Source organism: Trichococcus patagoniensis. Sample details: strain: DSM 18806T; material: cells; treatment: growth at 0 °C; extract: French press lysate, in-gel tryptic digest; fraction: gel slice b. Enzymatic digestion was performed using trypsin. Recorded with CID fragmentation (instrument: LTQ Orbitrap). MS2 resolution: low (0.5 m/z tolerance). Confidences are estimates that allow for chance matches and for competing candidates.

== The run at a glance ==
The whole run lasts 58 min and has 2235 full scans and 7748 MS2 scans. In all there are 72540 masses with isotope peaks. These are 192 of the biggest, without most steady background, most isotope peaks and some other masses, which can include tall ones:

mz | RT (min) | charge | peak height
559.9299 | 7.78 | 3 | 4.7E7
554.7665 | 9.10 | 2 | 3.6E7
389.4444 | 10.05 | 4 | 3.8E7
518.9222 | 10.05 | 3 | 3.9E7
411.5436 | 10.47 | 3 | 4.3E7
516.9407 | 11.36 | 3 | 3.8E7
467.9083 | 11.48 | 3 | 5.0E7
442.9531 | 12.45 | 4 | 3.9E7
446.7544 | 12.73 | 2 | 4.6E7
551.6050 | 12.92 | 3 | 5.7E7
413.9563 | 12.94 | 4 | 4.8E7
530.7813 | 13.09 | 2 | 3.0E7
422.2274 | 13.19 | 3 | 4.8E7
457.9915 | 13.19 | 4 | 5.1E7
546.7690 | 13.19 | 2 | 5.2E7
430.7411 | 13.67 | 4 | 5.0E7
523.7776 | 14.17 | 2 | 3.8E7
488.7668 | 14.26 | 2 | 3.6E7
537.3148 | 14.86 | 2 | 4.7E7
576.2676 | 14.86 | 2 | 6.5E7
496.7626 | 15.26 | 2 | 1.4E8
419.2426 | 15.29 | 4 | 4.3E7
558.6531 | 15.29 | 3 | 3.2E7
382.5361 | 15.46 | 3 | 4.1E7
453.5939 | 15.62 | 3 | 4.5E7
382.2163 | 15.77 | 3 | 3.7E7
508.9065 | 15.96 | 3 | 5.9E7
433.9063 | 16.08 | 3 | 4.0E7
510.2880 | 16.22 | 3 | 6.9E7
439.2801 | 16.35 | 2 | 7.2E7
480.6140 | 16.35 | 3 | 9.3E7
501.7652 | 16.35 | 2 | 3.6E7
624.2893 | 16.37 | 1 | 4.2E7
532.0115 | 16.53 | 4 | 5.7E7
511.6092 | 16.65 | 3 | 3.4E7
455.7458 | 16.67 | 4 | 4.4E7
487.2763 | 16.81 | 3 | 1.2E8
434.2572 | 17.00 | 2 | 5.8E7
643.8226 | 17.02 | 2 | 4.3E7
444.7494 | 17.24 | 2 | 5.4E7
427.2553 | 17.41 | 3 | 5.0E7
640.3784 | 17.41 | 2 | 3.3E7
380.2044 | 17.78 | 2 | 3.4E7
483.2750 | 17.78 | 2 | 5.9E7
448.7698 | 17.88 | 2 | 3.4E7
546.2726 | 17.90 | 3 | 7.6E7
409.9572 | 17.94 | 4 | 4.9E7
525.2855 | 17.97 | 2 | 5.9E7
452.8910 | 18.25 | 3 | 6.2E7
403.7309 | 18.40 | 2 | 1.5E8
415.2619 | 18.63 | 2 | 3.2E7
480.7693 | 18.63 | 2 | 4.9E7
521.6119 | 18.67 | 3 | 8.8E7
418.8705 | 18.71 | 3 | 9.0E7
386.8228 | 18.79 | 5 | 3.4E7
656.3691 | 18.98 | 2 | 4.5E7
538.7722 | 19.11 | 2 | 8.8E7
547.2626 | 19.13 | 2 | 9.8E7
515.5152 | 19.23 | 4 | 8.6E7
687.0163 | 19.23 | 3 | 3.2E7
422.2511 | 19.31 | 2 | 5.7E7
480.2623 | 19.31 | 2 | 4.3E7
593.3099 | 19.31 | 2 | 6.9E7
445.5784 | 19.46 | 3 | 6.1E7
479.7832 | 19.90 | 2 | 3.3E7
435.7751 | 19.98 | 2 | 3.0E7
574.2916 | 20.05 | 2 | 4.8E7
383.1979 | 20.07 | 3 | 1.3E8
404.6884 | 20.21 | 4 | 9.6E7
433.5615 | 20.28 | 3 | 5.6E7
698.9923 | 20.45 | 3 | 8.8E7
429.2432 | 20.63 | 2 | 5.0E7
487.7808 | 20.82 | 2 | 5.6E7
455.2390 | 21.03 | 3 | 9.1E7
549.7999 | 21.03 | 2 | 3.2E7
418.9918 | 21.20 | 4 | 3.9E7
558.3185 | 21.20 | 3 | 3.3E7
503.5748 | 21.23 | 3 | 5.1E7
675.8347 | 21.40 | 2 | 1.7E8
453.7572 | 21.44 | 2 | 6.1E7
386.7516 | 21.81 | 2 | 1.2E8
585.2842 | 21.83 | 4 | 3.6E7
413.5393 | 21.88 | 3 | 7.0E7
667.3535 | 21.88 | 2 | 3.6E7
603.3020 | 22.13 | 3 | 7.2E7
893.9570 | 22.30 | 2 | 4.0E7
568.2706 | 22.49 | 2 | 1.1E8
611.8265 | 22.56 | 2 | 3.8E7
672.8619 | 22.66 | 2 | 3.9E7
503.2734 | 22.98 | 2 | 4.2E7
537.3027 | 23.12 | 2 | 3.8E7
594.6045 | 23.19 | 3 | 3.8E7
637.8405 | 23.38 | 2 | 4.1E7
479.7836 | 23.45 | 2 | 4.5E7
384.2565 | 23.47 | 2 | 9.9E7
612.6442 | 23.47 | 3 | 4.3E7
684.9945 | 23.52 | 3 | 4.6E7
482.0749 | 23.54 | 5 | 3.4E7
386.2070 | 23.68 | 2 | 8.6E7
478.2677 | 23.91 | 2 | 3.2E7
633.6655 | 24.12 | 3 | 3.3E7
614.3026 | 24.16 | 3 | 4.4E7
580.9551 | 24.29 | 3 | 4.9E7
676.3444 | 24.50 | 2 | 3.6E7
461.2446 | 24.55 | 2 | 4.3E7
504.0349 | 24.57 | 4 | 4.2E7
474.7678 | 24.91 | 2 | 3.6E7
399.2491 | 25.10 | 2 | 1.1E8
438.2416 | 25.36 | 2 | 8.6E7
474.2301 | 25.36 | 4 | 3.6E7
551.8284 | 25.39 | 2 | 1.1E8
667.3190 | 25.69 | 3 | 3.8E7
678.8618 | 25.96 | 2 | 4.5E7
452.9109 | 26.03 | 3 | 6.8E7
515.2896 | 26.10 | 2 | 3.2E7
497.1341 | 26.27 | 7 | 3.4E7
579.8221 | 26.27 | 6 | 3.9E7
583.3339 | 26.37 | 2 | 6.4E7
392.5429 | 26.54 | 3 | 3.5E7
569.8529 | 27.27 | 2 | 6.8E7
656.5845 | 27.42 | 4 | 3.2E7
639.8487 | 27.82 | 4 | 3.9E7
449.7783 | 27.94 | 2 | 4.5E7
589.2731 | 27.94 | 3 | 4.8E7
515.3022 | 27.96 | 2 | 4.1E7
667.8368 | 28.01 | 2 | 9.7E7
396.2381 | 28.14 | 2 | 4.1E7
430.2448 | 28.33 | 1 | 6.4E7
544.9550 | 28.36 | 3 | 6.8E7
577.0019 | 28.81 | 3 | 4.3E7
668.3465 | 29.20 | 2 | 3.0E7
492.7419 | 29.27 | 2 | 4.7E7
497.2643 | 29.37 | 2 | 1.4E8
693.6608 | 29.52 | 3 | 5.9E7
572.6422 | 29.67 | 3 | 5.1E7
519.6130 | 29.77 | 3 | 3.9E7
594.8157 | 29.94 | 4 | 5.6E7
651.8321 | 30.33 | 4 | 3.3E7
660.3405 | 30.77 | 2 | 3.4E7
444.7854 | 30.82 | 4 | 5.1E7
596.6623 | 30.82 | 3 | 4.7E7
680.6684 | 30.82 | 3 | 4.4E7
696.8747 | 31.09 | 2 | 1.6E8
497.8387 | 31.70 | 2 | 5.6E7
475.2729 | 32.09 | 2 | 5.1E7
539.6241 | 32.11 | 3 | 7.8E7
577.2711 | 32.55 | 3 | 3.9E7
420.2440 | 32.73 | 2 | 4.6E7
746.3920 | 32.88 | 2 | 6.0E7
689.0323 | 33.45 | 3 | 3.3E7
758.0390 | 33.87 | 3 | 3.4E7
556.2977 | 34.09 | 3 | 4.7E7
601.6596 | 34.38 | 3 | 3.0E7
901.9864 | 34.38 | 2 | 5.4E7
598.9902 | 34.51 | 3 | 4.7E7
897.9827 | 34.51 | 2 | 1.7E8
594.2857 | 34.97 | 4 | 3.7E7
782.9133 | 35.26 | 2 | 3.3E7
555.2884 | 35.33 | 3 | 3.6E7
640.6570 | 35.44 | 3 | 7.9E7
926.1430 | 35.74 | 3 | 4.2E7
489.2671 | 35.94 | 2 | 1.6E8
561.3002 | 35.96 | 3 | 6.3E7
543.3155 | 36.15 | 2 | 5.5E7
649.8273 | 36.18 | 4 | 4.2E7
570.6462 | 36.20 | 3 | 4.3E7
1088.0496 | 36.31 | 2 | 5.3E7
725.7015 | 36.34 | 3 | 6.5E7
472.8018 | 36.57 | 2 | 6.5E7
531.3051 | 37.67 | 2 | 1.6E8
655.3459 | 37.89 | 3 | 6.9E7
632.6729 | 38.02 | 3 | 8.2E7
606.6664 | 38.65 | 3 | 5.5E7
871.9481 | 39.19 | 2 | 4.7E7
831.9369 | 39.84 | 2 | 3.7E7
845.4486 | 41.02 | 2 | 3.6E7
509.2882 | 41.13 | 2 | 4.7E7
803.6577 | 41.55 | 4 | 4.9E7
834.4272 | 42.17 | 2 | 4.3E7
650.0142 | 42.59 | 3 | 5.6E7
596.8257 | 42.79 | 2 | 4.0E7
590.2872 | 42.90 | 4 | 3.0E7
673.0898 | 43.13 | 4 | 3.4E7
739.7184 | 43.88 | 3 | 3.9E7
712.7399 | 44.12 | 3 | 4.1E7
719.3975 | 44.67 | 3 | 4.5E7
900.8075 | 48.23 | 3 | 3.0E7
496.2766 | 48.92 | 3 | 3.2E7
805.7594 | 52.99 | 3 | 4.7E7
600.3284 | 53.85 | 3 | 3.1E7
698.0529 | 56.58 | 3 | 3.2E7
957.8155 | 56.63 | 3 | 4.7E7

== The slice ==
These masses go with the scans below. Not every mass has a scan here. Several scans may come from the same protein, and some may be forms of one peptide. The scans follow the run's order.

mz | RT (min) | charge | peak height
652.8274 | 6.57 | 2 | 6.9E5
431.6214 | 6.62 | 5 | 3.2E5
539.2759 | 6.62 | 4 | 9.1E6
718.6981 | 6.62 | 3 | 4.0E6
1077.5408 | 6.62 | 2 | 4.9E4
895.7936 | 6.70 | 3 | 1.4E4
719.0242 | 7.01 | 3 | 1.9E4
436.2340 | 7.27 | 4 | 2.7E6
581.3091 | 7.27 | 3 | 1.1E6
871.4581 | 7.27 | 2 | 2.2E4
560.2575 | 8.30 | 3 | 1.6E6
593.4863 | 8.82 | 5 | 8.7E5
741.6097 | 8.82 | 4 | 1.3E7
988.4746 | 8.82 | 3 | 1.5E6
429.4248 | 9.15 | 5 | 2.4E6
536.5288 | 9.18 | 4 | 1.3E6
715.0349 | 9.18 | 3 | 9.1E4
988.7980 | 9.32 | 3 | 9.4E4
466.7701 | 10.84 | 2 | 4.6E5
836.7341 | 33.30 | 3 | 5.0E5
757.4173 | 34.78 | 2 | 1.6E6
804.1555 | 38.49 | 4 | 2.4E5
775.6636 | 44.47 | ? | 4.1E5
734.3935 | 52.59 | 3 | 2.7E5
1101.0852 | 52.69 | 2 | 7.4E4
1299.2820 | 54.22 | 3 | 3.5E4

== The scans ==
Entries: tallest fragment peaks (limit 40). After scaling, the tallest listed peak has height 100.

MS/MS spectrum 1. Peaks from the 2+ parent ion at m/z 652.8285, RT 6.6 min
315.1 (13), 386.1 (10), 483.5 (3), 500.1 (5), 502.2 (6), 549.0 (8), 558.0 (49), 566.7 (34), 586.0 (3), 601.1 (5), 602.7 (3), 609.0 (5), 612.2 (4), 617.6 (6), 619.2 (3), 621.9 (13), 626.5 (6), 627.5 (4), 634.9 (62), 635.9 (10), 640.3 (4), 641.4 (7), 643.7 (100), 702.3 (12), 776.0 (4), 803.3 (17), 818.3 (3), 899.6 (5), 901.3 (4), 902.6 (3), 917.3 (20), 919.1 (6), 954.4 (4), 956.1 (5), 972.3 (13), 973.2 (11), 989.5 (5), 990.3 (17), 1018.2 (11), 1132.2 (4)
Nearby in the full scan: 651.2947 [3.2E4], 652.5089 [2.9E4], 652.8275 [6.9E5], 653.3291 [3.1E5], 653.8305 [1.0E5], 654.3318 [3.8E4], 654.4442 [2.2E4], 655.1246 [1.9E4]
Peak assignments:
643.7	p-H2O 2+
566.7	y11 2+
917.3	y9
803.3	y8
990.3	b10
972.3	b10-H2O
315.1	y3
702.3	y7
386.1	y4
502.2	b5
919.1	b9
500.1	y5
601.1	y6
901.3	b9-H2O
586.0	b6-NH3
Putative IDs:
1) TANTNTTTNAPAK [secure]

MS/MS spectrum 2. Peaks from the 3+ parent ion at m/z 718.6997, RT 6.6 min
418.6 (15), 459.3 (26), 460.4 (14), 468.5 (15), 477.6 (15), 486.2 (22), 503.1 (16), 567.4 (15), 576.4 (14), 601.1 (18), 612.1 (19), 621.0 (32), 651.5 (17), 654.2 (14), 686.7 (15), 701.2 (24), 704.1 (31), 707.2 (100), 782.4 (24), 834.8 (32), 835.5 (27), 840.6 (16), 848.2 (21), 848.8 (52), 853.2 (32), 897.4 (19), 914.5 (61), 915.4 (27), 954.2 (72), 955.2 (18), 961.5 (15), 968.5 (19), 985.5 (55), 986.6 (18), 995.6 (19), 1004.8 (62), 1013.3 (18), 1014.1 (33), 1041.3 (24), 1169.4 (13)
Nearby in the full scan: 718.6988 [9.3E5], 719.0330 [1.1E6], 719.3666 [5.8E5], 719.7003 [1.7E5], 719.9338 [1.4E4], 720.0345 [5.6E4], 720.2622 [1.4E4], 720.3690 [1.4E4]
Peak assignments:
954.2	b18 2+
1004.8	b19 2+
914.5	y8
985.5	y9
848.8	b16 2+
621.0	b12 2+
834.8	y16 2+
853.2	b8
915.4	y8 iso1
459.3	y4
1041.3	b10
782.4	b7
486.2	b4
897.4	y8-NH3 or b17 2+
995.6	b19-H2O 2+
968.5	y9-NH3
601.1	y11 2+
986.6	y9 iso1
651.5	y12 2+
686.7	y13 2+
477.6	b9 2+
576.4	b11-H2O 2+
654.2	b6
1169.4	b11
Putative IDs:
1) NTNRPAQATSQAGQNRPNTK [secure]

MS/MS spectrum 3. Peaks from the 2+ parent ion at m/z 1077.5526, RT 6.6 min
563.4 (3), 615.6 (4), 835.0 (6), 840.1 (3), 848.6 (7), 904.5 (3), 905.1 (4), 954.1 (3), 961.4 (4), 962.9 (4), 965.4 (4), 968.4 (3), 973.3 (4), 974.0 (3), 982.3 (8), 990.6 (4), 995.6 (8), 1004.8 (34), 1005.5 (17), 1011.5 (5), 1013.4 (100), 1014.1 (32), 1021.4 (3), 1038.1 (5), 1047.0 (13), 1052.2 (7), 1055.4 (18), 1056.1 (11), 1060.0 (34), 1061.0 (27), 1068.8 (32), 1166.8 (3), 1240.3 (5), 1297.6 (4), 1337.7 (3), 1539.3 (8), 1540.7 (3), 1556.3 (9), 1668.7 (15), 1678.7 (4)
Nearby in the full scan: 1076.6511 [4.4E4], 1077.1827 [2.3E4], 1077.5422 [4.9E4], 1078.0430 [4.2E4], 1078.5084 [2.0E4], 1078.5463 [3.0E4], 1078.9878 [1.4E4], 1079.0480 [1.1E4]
Peak assignments:
1004.8	b19 2+
1068.8	p-H2O 2+
1668.7	y16
835.0	y16 2+
1240.3	b12
1011.5	y19-H2O 2+
1678.7	b16-NH3
1297.6	b13
968.4	y9-NH3
840.1	y7-NH3
Putative IDs:
1) NTNRPAQATSQAGQNRPNTK [probable]

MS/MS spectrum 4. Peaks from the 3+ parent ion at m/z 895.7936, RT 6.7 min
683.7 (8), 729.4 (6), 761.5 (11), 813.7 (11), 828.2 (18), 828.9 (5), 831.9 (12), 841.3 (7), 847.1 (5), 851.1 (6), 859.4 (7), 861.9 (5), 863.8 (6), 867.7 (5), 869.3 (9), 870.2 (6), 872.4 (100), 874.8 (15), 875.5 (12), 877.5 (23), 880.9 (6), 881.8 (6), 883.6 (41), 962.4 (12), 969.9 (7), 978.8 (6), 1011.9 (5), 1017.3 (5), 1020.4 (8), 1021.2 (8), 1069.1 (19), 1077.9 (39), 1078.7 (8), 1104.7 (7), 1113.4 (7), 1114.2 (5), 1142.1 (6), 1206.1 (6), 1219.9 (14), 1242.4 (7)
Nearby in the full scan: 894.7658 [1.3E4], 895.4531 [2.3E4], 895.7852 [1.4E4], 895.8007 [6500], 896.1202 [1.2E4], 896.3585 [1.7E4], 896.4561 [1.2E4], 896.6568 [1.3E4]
Peak assignments:
1077.9	y20 2+
828.2	y23 3+
761.5	y21 3+
683.7	b13-H2O 2+ or b13-NH3 2+
978.8	b19 2+
1206.1	y22 2+
Putative IDs:
1) TTAEKNTNRPAQATSQAGQNRPNTK with an M+1 precursor [outside chance]
2) TTAEKN[Deamidated]TNRPAQATSQAGQNRPNTK [outside chance]
3) TTAEKNTNRPAQ[Deamidated]ATSQAGQNRPNTK [outside chance]
4) TTAEKNTN[Deamidated]RPAQATSQAGQNRPNTK [outside chance]

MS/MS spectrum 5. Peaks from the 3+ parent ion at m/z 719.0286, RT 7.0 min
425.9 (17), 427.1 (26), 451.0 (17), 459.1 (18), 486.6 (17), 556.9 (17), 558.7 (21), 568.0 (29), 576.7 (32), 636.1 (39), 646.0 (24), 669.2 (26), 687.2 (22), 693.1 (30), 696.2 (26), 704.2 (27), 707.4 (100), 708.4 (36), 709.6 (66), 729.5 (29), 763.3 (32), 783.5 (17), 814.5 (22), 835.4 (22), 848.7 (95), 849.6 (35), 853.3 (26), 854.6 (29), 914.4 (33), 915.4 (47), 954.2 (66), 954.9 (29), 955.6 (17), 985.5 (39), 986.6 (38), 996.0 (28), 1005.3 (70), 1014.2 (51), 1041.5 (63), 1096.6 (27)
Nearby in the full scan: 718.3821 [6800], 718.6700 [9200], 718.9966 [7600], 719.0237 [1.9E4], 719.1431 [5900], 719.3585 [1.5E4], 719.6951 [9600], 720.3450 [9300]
Peak assignments:
848.7	b16 2+
1005.3	b19 2+
954.2	b18 2+
985.5	y9
914.4	y8
729.5	y6
854.6	b8
996.0	b19-H2O 2+
835.4	y16 2+
687.2	y13 2+
459.1	y4
783.5	b7
955.6	b9
Putative IDs:
1) NTNRPAQ[Deamidated]ATSQAGQNRPNTK [uncertain]
2) NTNRPAQATSQAGQ[Deamidated]NRPNTK [outside chance]
3) NTNRPAQATSQ[Deamidated]AGQNRPNTK [outside chance]
4) N[Deamidated]TNRPAQATSQAGQNRPNTK [outside chance]
Too few site-determining ions to place the modification firmly.

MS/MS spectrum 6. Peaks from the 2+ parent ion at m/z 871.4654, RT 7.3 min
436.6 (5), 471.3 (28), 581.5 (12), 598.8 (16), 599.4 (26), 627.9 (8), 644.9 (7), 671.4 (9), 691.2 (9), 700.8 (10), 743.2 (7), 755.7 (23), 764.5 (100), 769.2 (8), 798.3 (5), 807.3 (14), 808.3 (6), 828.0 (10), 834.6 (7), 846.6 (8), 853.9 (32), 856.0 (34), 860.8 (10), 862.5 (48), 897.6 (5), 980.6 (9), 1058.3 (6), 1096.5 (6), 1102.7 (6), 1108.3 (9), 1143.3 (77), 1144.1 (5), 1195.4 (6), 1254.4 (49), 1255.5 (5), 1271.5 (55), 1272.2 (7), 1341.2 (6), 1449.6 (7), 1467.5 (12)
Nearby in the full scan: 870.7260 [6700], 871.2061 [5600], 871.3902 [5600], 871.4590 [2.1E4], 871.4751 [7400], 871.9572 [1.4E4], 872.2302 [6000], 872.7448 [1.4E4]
Peak assignments:
764.5	y14 2+
1143.3	b11
1271.5	b12
1254.4	y11
862.5	p-H2O 2+
471.3	y4
599.4	y5
1467.5	b14
828.0	y7
671.4	y12 2+
627.9	y11 2+
1449.6	b14-H2O
798.3	b15 2+
1255.5	y11 iso1
1144.1	b11 iso1
Putative IDs:
1) VDSVSPNKSNDKPVQK [secure]

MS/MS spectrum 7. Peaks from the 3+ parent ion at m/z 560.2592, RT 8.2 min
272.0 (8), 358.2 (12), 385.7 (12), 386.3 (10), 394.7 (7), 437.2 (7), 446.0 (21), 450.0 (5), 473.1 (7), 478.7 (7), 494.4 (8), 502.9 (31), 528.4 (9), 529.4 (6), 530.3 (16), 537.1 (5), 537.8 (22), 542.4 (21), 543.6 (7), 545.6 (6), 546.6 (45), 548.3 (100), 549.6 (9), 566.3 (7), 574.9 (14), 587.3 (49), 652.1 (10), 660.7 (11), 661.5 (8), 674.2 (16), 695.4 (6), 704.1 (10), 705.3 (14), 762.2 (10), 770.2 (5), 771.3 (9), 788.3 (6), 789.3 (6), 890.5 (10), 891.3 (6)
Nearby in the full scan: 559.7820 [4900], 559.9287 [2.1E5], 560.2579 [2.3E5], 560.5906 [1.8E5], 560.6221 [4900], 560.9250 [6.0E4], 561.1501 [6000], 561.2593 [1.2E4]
Peak assignments:
587.3	y6
546.6	b10 2+
502.9	b9 2+
537.8	b10-H2O 2+
542.4	b5
446.0	b8 2+
674.2	y7
530.3	y5
705.3	b6
358.2	b3
385.7	y8-H2O 2+
704.1	b14 2+
762.2	b7
386.3	y3
771.3	y8-NH3
272.0	y2
494.4	b9-H2O 2+
566.3	b11-H2O 2+
394.7	y8 2+
473.1	y4
478.7	y10-H2O 2+
543.6	b5 iso1
695.4	b14-H2O 2+
788.3	y8
Putative IDs:
1) SNRPSYGQ[Deamidated]NSGGSNPR [favoured]
2) SNRPSYGQNSGGSNPR with an M+1 precursor [outside chance]
3) SNRPSYGQN[Deamidated]SGGSNPR [outside chance]

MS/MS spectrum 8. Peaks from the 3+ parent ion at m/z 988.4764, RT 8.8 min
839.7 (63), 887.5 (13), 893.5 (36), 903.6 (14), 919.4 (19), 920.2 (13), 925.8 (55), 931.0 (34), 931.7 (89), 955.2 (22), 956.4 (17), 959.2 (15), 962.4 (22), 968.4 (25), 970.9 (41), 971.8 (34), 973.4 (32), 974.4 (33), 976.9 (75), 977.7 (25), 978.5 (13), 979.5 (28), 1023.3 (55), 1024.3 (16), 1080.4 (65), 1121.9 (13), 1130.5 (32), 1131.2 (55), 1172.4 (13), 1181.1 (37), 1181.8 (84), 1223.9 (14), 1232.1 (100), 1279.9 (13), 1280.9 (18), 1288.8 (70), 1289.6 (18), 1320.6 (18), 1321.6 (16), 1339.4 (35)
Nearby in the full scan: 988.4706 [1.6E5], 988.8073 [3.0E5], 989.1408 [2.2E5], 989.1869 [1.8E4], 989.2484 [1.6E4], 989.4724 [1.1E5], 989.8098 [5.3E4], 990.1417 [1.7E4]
Peak assignments:
1232.1	y24 2+
1288.8	y25 2+
1080.4	y21 2+
839.7	y16 2+
1023.3	y20 2+
1181.1	y23 2+
893.5	y26 3+
1339.4	y26 2+
1130.5	y22 2+
973.4	y10
962.4	a10
919.4	b9
1320.6	y13
1321.6	y13 iso1
903.6	y17 2+
Putative IDs:
1) TANTNTTTNAPAKSNRPSYGQNSGGSNPR [secure]

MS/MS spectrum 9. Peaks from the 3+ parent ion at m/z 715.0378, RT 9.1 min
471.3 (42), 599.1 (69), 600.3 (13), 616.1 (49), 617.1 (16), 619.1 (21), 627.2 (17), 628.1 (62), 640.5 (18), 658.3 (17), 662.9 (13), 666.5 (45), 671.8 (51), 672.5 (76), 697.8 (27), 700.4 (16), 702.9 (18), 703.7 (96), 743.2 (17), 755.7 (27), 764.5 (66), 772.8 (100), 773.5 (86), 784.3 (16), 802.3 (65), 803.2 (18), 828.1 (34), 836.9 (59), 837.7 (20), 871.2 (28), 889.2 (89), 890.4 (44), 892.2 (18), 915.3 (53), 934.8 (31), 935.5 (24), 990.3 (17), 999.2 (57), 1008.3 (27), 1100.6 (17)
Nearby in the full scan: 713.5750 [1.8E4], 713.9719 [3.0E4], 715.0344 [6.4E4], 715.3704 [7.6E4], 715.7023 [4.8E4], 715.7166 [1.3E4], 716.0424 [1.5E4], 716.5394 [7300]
Relative to scan 6, this peptide measures about 401.18 Da heavier. The peaks in common include scan 6's y4, y5, y7, y11 2+ and y14 2+. Moved by the same mass, divided by the ion's charge: that scan's b15 2+ to 999.2 (b18 2+ here).
Peak assignments:
772.8	b14 2+
889.2	b8
599.1	y5
764.5	y14 2+
802.3	b7
628.1	y11 2+
836.9	b15 2+
999.2	b18 2+
915.3	y8
616.1	b5
666.5	b18 3+
890.4	b8 iso1
471.3	y4
828.1	y7
934.8	b17 2+
871.2	b8-H2O or y16 2+
803.2	b7 iso1
658.3	b12 2+
617.1	b5 iso1
784.3	b7-H2O
Putative IDs:
1) MNRVDSVSPNKSNDKPVQK [secure]

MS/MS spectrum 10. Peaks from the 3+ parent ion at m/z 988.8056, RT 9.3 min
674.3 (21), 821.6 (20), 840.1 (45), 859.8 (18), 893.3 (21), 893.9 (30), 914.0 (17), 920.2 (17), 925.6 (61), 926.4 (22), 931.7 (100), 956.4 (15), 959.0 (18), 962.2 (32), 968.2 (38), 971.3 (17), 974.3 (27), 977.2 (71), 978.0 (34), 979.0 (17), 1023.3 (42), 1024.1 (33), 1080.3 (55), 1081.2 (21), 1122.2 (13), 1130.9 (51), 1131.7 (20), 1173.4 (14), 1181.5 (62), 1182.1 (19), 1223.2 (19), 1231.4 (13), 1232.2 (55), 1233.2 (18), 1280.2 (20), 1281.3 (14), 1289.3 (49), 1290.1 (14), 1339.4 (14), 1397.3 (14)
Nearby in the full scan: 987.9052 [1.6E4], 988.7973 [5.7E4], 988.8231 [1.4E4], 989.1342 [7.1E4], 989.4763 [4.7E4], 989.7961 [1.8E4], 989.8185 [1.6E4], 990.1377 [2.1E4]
Against scan 8, the neutral mass is about 0.99 Da heavier. The peaks in common include scan 8's y16 2+, y20 2+, y21 2+, y22 2+, y23 2+, y24 2+, y25 2+ and y26 2+.
Peak assignments:
931.7	y27 3+
1181.5	y23 2+
1232.2	y24 2+
1080.3	y21 2+
1130.9	y22 2+
1289.3	y25 2+
840.1	y16 2+
1023.3	y20 2+
974.3	y10
674.3	y7
1280.2	y25-H2O 2+
1223.2	y24-H2O 2+
859.8	y25 3+
956.4	y10-H2O
1339.4	y26 2+
1122.2	y22-H2O 2+
Putative IDs:
1) TANTNTTTNAPAKSNRPSYGQN[Deamidated]SGGSNPR [uncertain]
2) TANTNTTTNAPAKSNRPSYGQ[Deamidated]NSGGSNPR [outside chance]
Too few site-determining ions to place the modification firmly.

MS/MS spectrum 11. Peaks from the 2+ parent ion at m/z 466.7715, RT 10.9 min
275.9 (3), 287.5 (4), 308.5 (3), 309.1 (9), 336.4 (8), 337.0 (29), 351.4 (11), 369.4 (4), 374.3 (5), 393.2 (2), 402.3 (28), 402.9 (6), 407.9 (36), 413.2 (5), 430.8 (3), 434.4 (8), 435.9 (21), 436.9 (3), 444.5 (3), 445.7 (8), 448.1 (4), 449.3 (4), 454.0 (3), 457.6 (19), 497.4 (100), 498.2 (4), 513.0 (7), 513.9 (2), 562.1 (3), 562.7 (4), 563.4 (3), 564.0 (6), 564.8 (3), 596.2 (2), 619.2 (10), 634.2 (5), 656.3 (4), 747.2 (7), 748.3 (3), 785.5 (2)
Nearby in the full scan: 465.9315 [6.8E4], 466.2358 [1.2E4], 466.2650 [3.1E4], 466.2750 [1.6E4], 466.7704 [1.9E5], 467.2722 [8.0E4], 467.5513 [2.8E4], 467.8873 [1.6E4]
Peak assignments:
497.4	y4
337.0	b4
435.9	b5
457.6	p-H2O 2+
309.1	a4
498.2	y4 iso1
436.9	b5 iso1
596.2	y5
Putative IDs:
1) [Gln->pyro-Glu]-QGPAVPPRK [favoured]

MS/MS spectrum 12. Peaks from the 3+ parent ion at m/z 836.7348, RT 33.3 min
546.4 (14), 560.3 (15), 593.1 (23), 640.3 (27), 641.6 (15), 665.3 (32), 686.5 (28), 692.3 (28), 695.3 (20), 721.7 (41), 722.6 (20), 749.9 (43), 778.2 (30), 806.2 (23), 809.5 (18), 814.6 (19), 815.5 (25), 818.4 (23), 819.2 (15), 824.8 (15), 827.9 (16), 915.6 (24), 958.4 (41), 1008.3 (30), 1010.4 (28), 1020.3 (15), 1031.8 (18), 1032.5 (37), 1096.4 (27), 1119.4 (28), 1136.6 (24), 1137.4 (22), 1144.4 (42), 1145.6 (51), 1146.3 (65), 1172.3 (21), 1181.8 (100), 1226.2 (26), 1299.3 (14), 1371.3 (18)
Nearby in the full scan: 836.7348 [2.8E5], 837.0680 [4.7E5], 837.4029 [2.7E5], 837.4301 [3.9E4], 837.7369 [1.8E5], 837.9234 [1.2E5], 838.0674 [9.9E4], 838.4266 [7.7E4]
Peak assignments:
1181.8	b20 2+
1146.3	b19 2+
749.9	b12 2+
958.4	b16 2+
1032.5	b17 2+
778.2	b13 2+
1010.4	y9
692.3	y6 or b11 2+
1119.4	b9
1096.4	b18 2+
1226.2	y11
593.1	y5
806.2	y7
818.4	y14 2+
695.3	y12 2+
641.6	b10 2+
560.3	b9 2+
1020.3	b8
Putative IDs:
1) FRELPETFVYTDGM[Oxidation]NVM[Oxidation]EVAK [secure]

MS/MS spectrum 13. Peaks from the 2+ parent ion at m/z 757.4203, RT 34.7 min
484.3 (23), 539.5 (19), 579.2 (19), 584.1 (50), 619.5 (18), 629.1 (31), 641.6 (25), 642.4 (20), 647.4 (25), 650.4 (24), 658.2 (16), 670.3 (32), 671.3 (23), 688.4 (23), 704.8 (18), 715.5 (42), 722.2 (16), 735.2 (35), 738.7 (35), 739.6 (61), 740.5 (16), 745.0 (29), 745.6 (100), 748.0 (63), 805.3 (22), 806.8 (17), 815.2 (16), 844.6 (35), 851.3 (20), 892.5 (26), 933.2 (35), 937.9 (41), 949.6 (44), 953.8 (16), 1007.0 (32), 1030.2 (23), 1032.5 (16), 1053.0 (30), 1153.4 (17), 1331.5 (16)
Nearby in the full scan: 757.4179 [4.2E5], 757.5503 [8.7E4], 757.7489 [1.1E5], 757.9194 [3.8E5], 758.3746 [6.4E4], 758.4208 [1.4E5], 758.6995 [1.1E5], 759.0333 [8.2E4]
Peak assignments: none
Putative IDs: unknown

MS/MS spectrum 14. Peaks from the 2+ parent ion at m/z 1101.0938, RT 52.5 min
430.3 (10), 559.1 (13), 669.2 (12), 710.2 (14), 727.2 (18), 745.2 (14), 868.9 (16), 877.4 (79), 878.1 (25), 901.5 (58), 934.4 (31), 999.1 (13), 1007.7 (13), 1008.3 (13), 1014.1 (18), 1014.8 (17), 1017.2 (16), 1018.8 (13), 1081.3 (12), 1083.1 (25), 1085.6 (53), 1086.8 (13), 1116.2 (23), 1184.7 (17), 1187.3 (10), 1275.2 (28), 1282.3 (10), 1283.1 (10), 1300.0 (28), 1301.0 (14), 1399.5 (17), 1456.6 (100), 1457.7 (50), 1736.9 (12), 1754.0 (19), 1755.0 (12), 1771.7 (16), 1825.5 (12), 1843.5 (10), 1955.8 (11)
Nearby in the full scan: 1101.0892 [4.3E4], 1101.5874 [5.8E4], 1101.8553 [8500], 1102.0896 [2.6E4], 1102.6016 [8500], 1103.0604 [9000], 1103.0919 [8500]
Peak assignments:
1456.6	y14
877.4	y17 2+
901.5	y8
1085.6	y10
1457.7	y14 iso1
934.4	y18 2+
1754.0	y17
727.2	b7-H2O
1399.5	y13
1184.7	y11
1017.2	b10
1771.7	b17
745.2	b7
999.1	y19-H2O 2+
1008.3	y19 2+
559.1	y5
1086.8	y10 iso1
1755.0	y17 iso1
1736.9	y17-NH3
1955.8	b19
430.3	y4
Putative IDs:
1) SVFNPSIGSQVAINDIEALAR [secure]

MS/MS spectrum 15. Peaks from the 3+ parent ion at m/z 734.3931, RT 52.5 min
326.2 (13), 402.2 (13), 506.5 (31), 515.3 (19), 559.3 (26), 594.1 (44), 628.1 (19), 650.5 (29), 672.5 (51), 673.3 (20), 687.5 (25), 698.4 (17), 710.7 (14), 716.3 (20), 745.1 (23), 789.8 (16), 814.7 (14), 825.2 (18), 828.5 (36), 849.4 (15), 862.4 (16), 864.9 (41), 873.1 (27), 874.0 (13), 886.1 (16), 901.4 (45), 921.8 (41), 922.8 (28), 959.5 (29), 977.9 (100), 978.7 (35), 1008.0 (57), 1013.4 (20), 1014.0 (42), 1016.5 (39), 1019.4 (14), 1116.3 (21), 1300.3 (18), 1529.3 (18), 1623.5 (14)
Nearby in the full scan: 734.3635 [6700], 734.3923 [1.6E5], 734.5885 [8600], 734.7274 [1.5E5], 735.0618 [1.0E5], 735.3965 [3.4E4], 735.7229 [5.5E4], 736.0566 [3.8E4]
The same neutral mass as scan 14, at another charge and at about the same time. Shared peaks include that scan's y5, y8 and y19 2+.
Peak assignments:
1008.0	y19 2+
672.5	y6
901.4	y8
594.1	b12 2+
1014.0	b20 2+
921.8	b18 2+
978.7	b19 2+
650.5	b13 2+
559.3	y5
1116.3	b11
673.3	y6 iso1
886.1	b17 2+
Putative IDs:
1) SVFNPSIGSQVAINDIEALAR [probable]

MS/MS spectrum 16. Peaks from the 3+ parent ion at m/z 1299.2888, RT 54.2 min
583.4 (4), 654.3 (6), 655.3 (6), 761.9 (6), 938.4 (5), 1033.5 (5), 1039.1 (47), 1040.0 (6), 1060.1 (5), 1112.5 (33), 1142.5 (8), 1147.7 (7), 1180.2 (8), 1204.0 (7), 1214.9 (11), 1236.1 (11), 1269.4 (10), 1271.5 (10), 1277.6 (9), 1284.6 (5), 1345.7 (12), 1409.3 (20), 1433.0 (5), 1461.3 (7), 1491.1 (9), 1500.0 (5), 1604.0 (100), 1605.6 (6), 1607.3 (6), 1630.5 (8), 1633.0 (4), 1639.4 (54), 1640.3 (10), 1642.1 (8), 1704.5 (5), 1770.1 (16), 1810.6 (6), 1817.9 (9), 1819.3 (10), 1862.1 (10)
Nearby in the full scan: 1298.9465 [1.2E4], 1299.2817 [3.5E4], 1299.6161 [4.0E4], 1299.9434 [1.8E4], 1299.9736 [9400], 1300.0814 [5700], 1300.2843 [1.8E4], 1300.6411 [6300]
Peak assignments:
1604.0	y28 2+
1639.4	y29 2+
1039.1	y18 2+
1112.5	y19 2+
1409.3	y25 2+
1770.1	y31 2+
1214.9	y21 2+
1236.1	y33-NH3 3+ or y33-H2O 3+
1862.1	y33 2+
1269.4	y34-H2O 3+
1491.1	y26 2+
1142.5	y30 3+
1180.2	y31 3+
1630.5	y29-H2O 2+
1204.0	y32 3+
1810.6	b33 2+
654.3	b13 2+
1284.6	b24-H2O 2+
1633.0	y14-H2O
Putative IDs:
1) ATIANM[Oxidation]APEYGATC[Carbamidomethyl]GFFPVDDEVLNYLTLTGRDEK with an M+1 precursor [favoured]
2) ATIAN[Deamidated]M[Oxidation]APEYGATC[Carbamidomethyl]GFFPVDDEVLNYLTLTGRDEK [outside chance]
The extra dalton could be deamidation or an isotope peak.

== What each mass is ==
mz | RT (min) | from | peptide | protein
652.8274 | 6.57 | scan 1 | TANTNTTTNAPAK | infB
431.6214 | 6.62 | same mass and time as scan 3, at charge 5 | NTNRPAQATSQAGQNRPNTK | infB
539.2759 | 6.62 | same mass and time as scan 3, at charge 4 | NTNRPAQATSQAGQNRPNTK | infB
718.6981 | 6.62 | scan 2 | NTNRPAQATSQAGQNRPNTK | infB
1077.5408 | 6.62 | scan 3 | NTNRPAQATSQAGQNRPNTK | infB
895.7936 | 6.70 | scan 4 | TTAEKNTNRPAQATSQAGQNRPNTK with an M+1 precursor (only a guess) | infB, if the peptide is right
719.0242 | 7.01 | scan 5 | NTNRPAQ[Deamidated]ATSQAGQNRPNTK (only a guess) | infB, if the peptide is right
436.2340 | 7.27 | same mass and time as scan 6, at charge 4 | VDSVSPNKSNDKPVQK | infB
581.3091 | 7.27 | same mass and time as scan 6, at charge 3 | VDSVSPNKSNDKPVQK | infB
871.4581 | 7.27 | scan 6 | VDSVSPNKSNDKPVQK | infB
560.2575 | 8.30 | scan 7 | SNRPSYGQ[Deamidated]NSGGSNPR (modification uncertain) | infB
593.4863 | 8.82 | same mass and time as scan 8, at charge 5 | TANTNTTTNAPAKSNRPSYGQNSGGSNPR | infB
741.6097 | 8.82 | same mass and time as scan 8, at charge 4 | TANTNTTTNAPAKSNRPSYGQNSGGSNPR | infB
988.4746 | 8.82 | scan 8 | TANTNTTTNAPAKSNRPSYGQNSGGSNPR | infB
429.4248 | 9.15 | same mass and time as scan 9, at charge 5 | MNRVDSVSPNKSNDKPVQK | infB
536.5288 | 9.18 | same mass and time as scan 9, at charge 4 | MNRVDSVSPNKSNDKPVQK | infB
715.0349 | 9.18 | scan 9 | MNRVDSVSPNKSNDKPVQK | infB
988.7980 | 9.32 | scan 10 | TANTNTTTNAPAKSNRPSYGQN[Deamidated]SGGSNPR (uncertain) | infB, if the peptide is right
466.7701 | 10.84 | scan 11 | [Gln->pyro-Glu]-QGPAVPPRK (uncertain) | infB, if the peptide is right
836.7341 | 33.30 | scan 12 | FRELPETFVYTDGM[Oxidation]NVM[Oxidation]EVAK | infB
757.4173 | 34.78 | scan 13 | not assigned | -
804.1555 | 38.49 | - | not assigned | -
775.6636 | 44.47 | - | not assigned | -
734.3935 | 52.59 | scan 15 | SVFNPSIGSQVAINDIEALAR | Cell elongation-specific peptidoglycan D,D-transpeptidase (A0A2T5ILE0)
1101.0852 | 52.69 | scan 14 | SVFNPSIGSQVAINDIEALAR | Cell elongation-specific peptidoglycan D,D-transpeptidase (A0A2T5ILE0)
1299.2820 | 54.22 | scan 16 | ATIANM[Oxidation]APEYGATC[Carbamidomethyl]GFFPVDDEVLNYLTLTGRDEK with an M+1 precursor (uncertain) | Aconitate hydratase (A0A2T5IRD3)

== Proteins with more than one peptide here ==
- Scans 1, 2, 3, 6, 7, 8, 9 and 12: 7 peptides of Translation initiation factor IF-2 (infB, A0A2T5IKA0). These scans cover residues 128-195 and 231-251 of its 817 residues. Scans 4, 5, 10 and 11 may belong here too.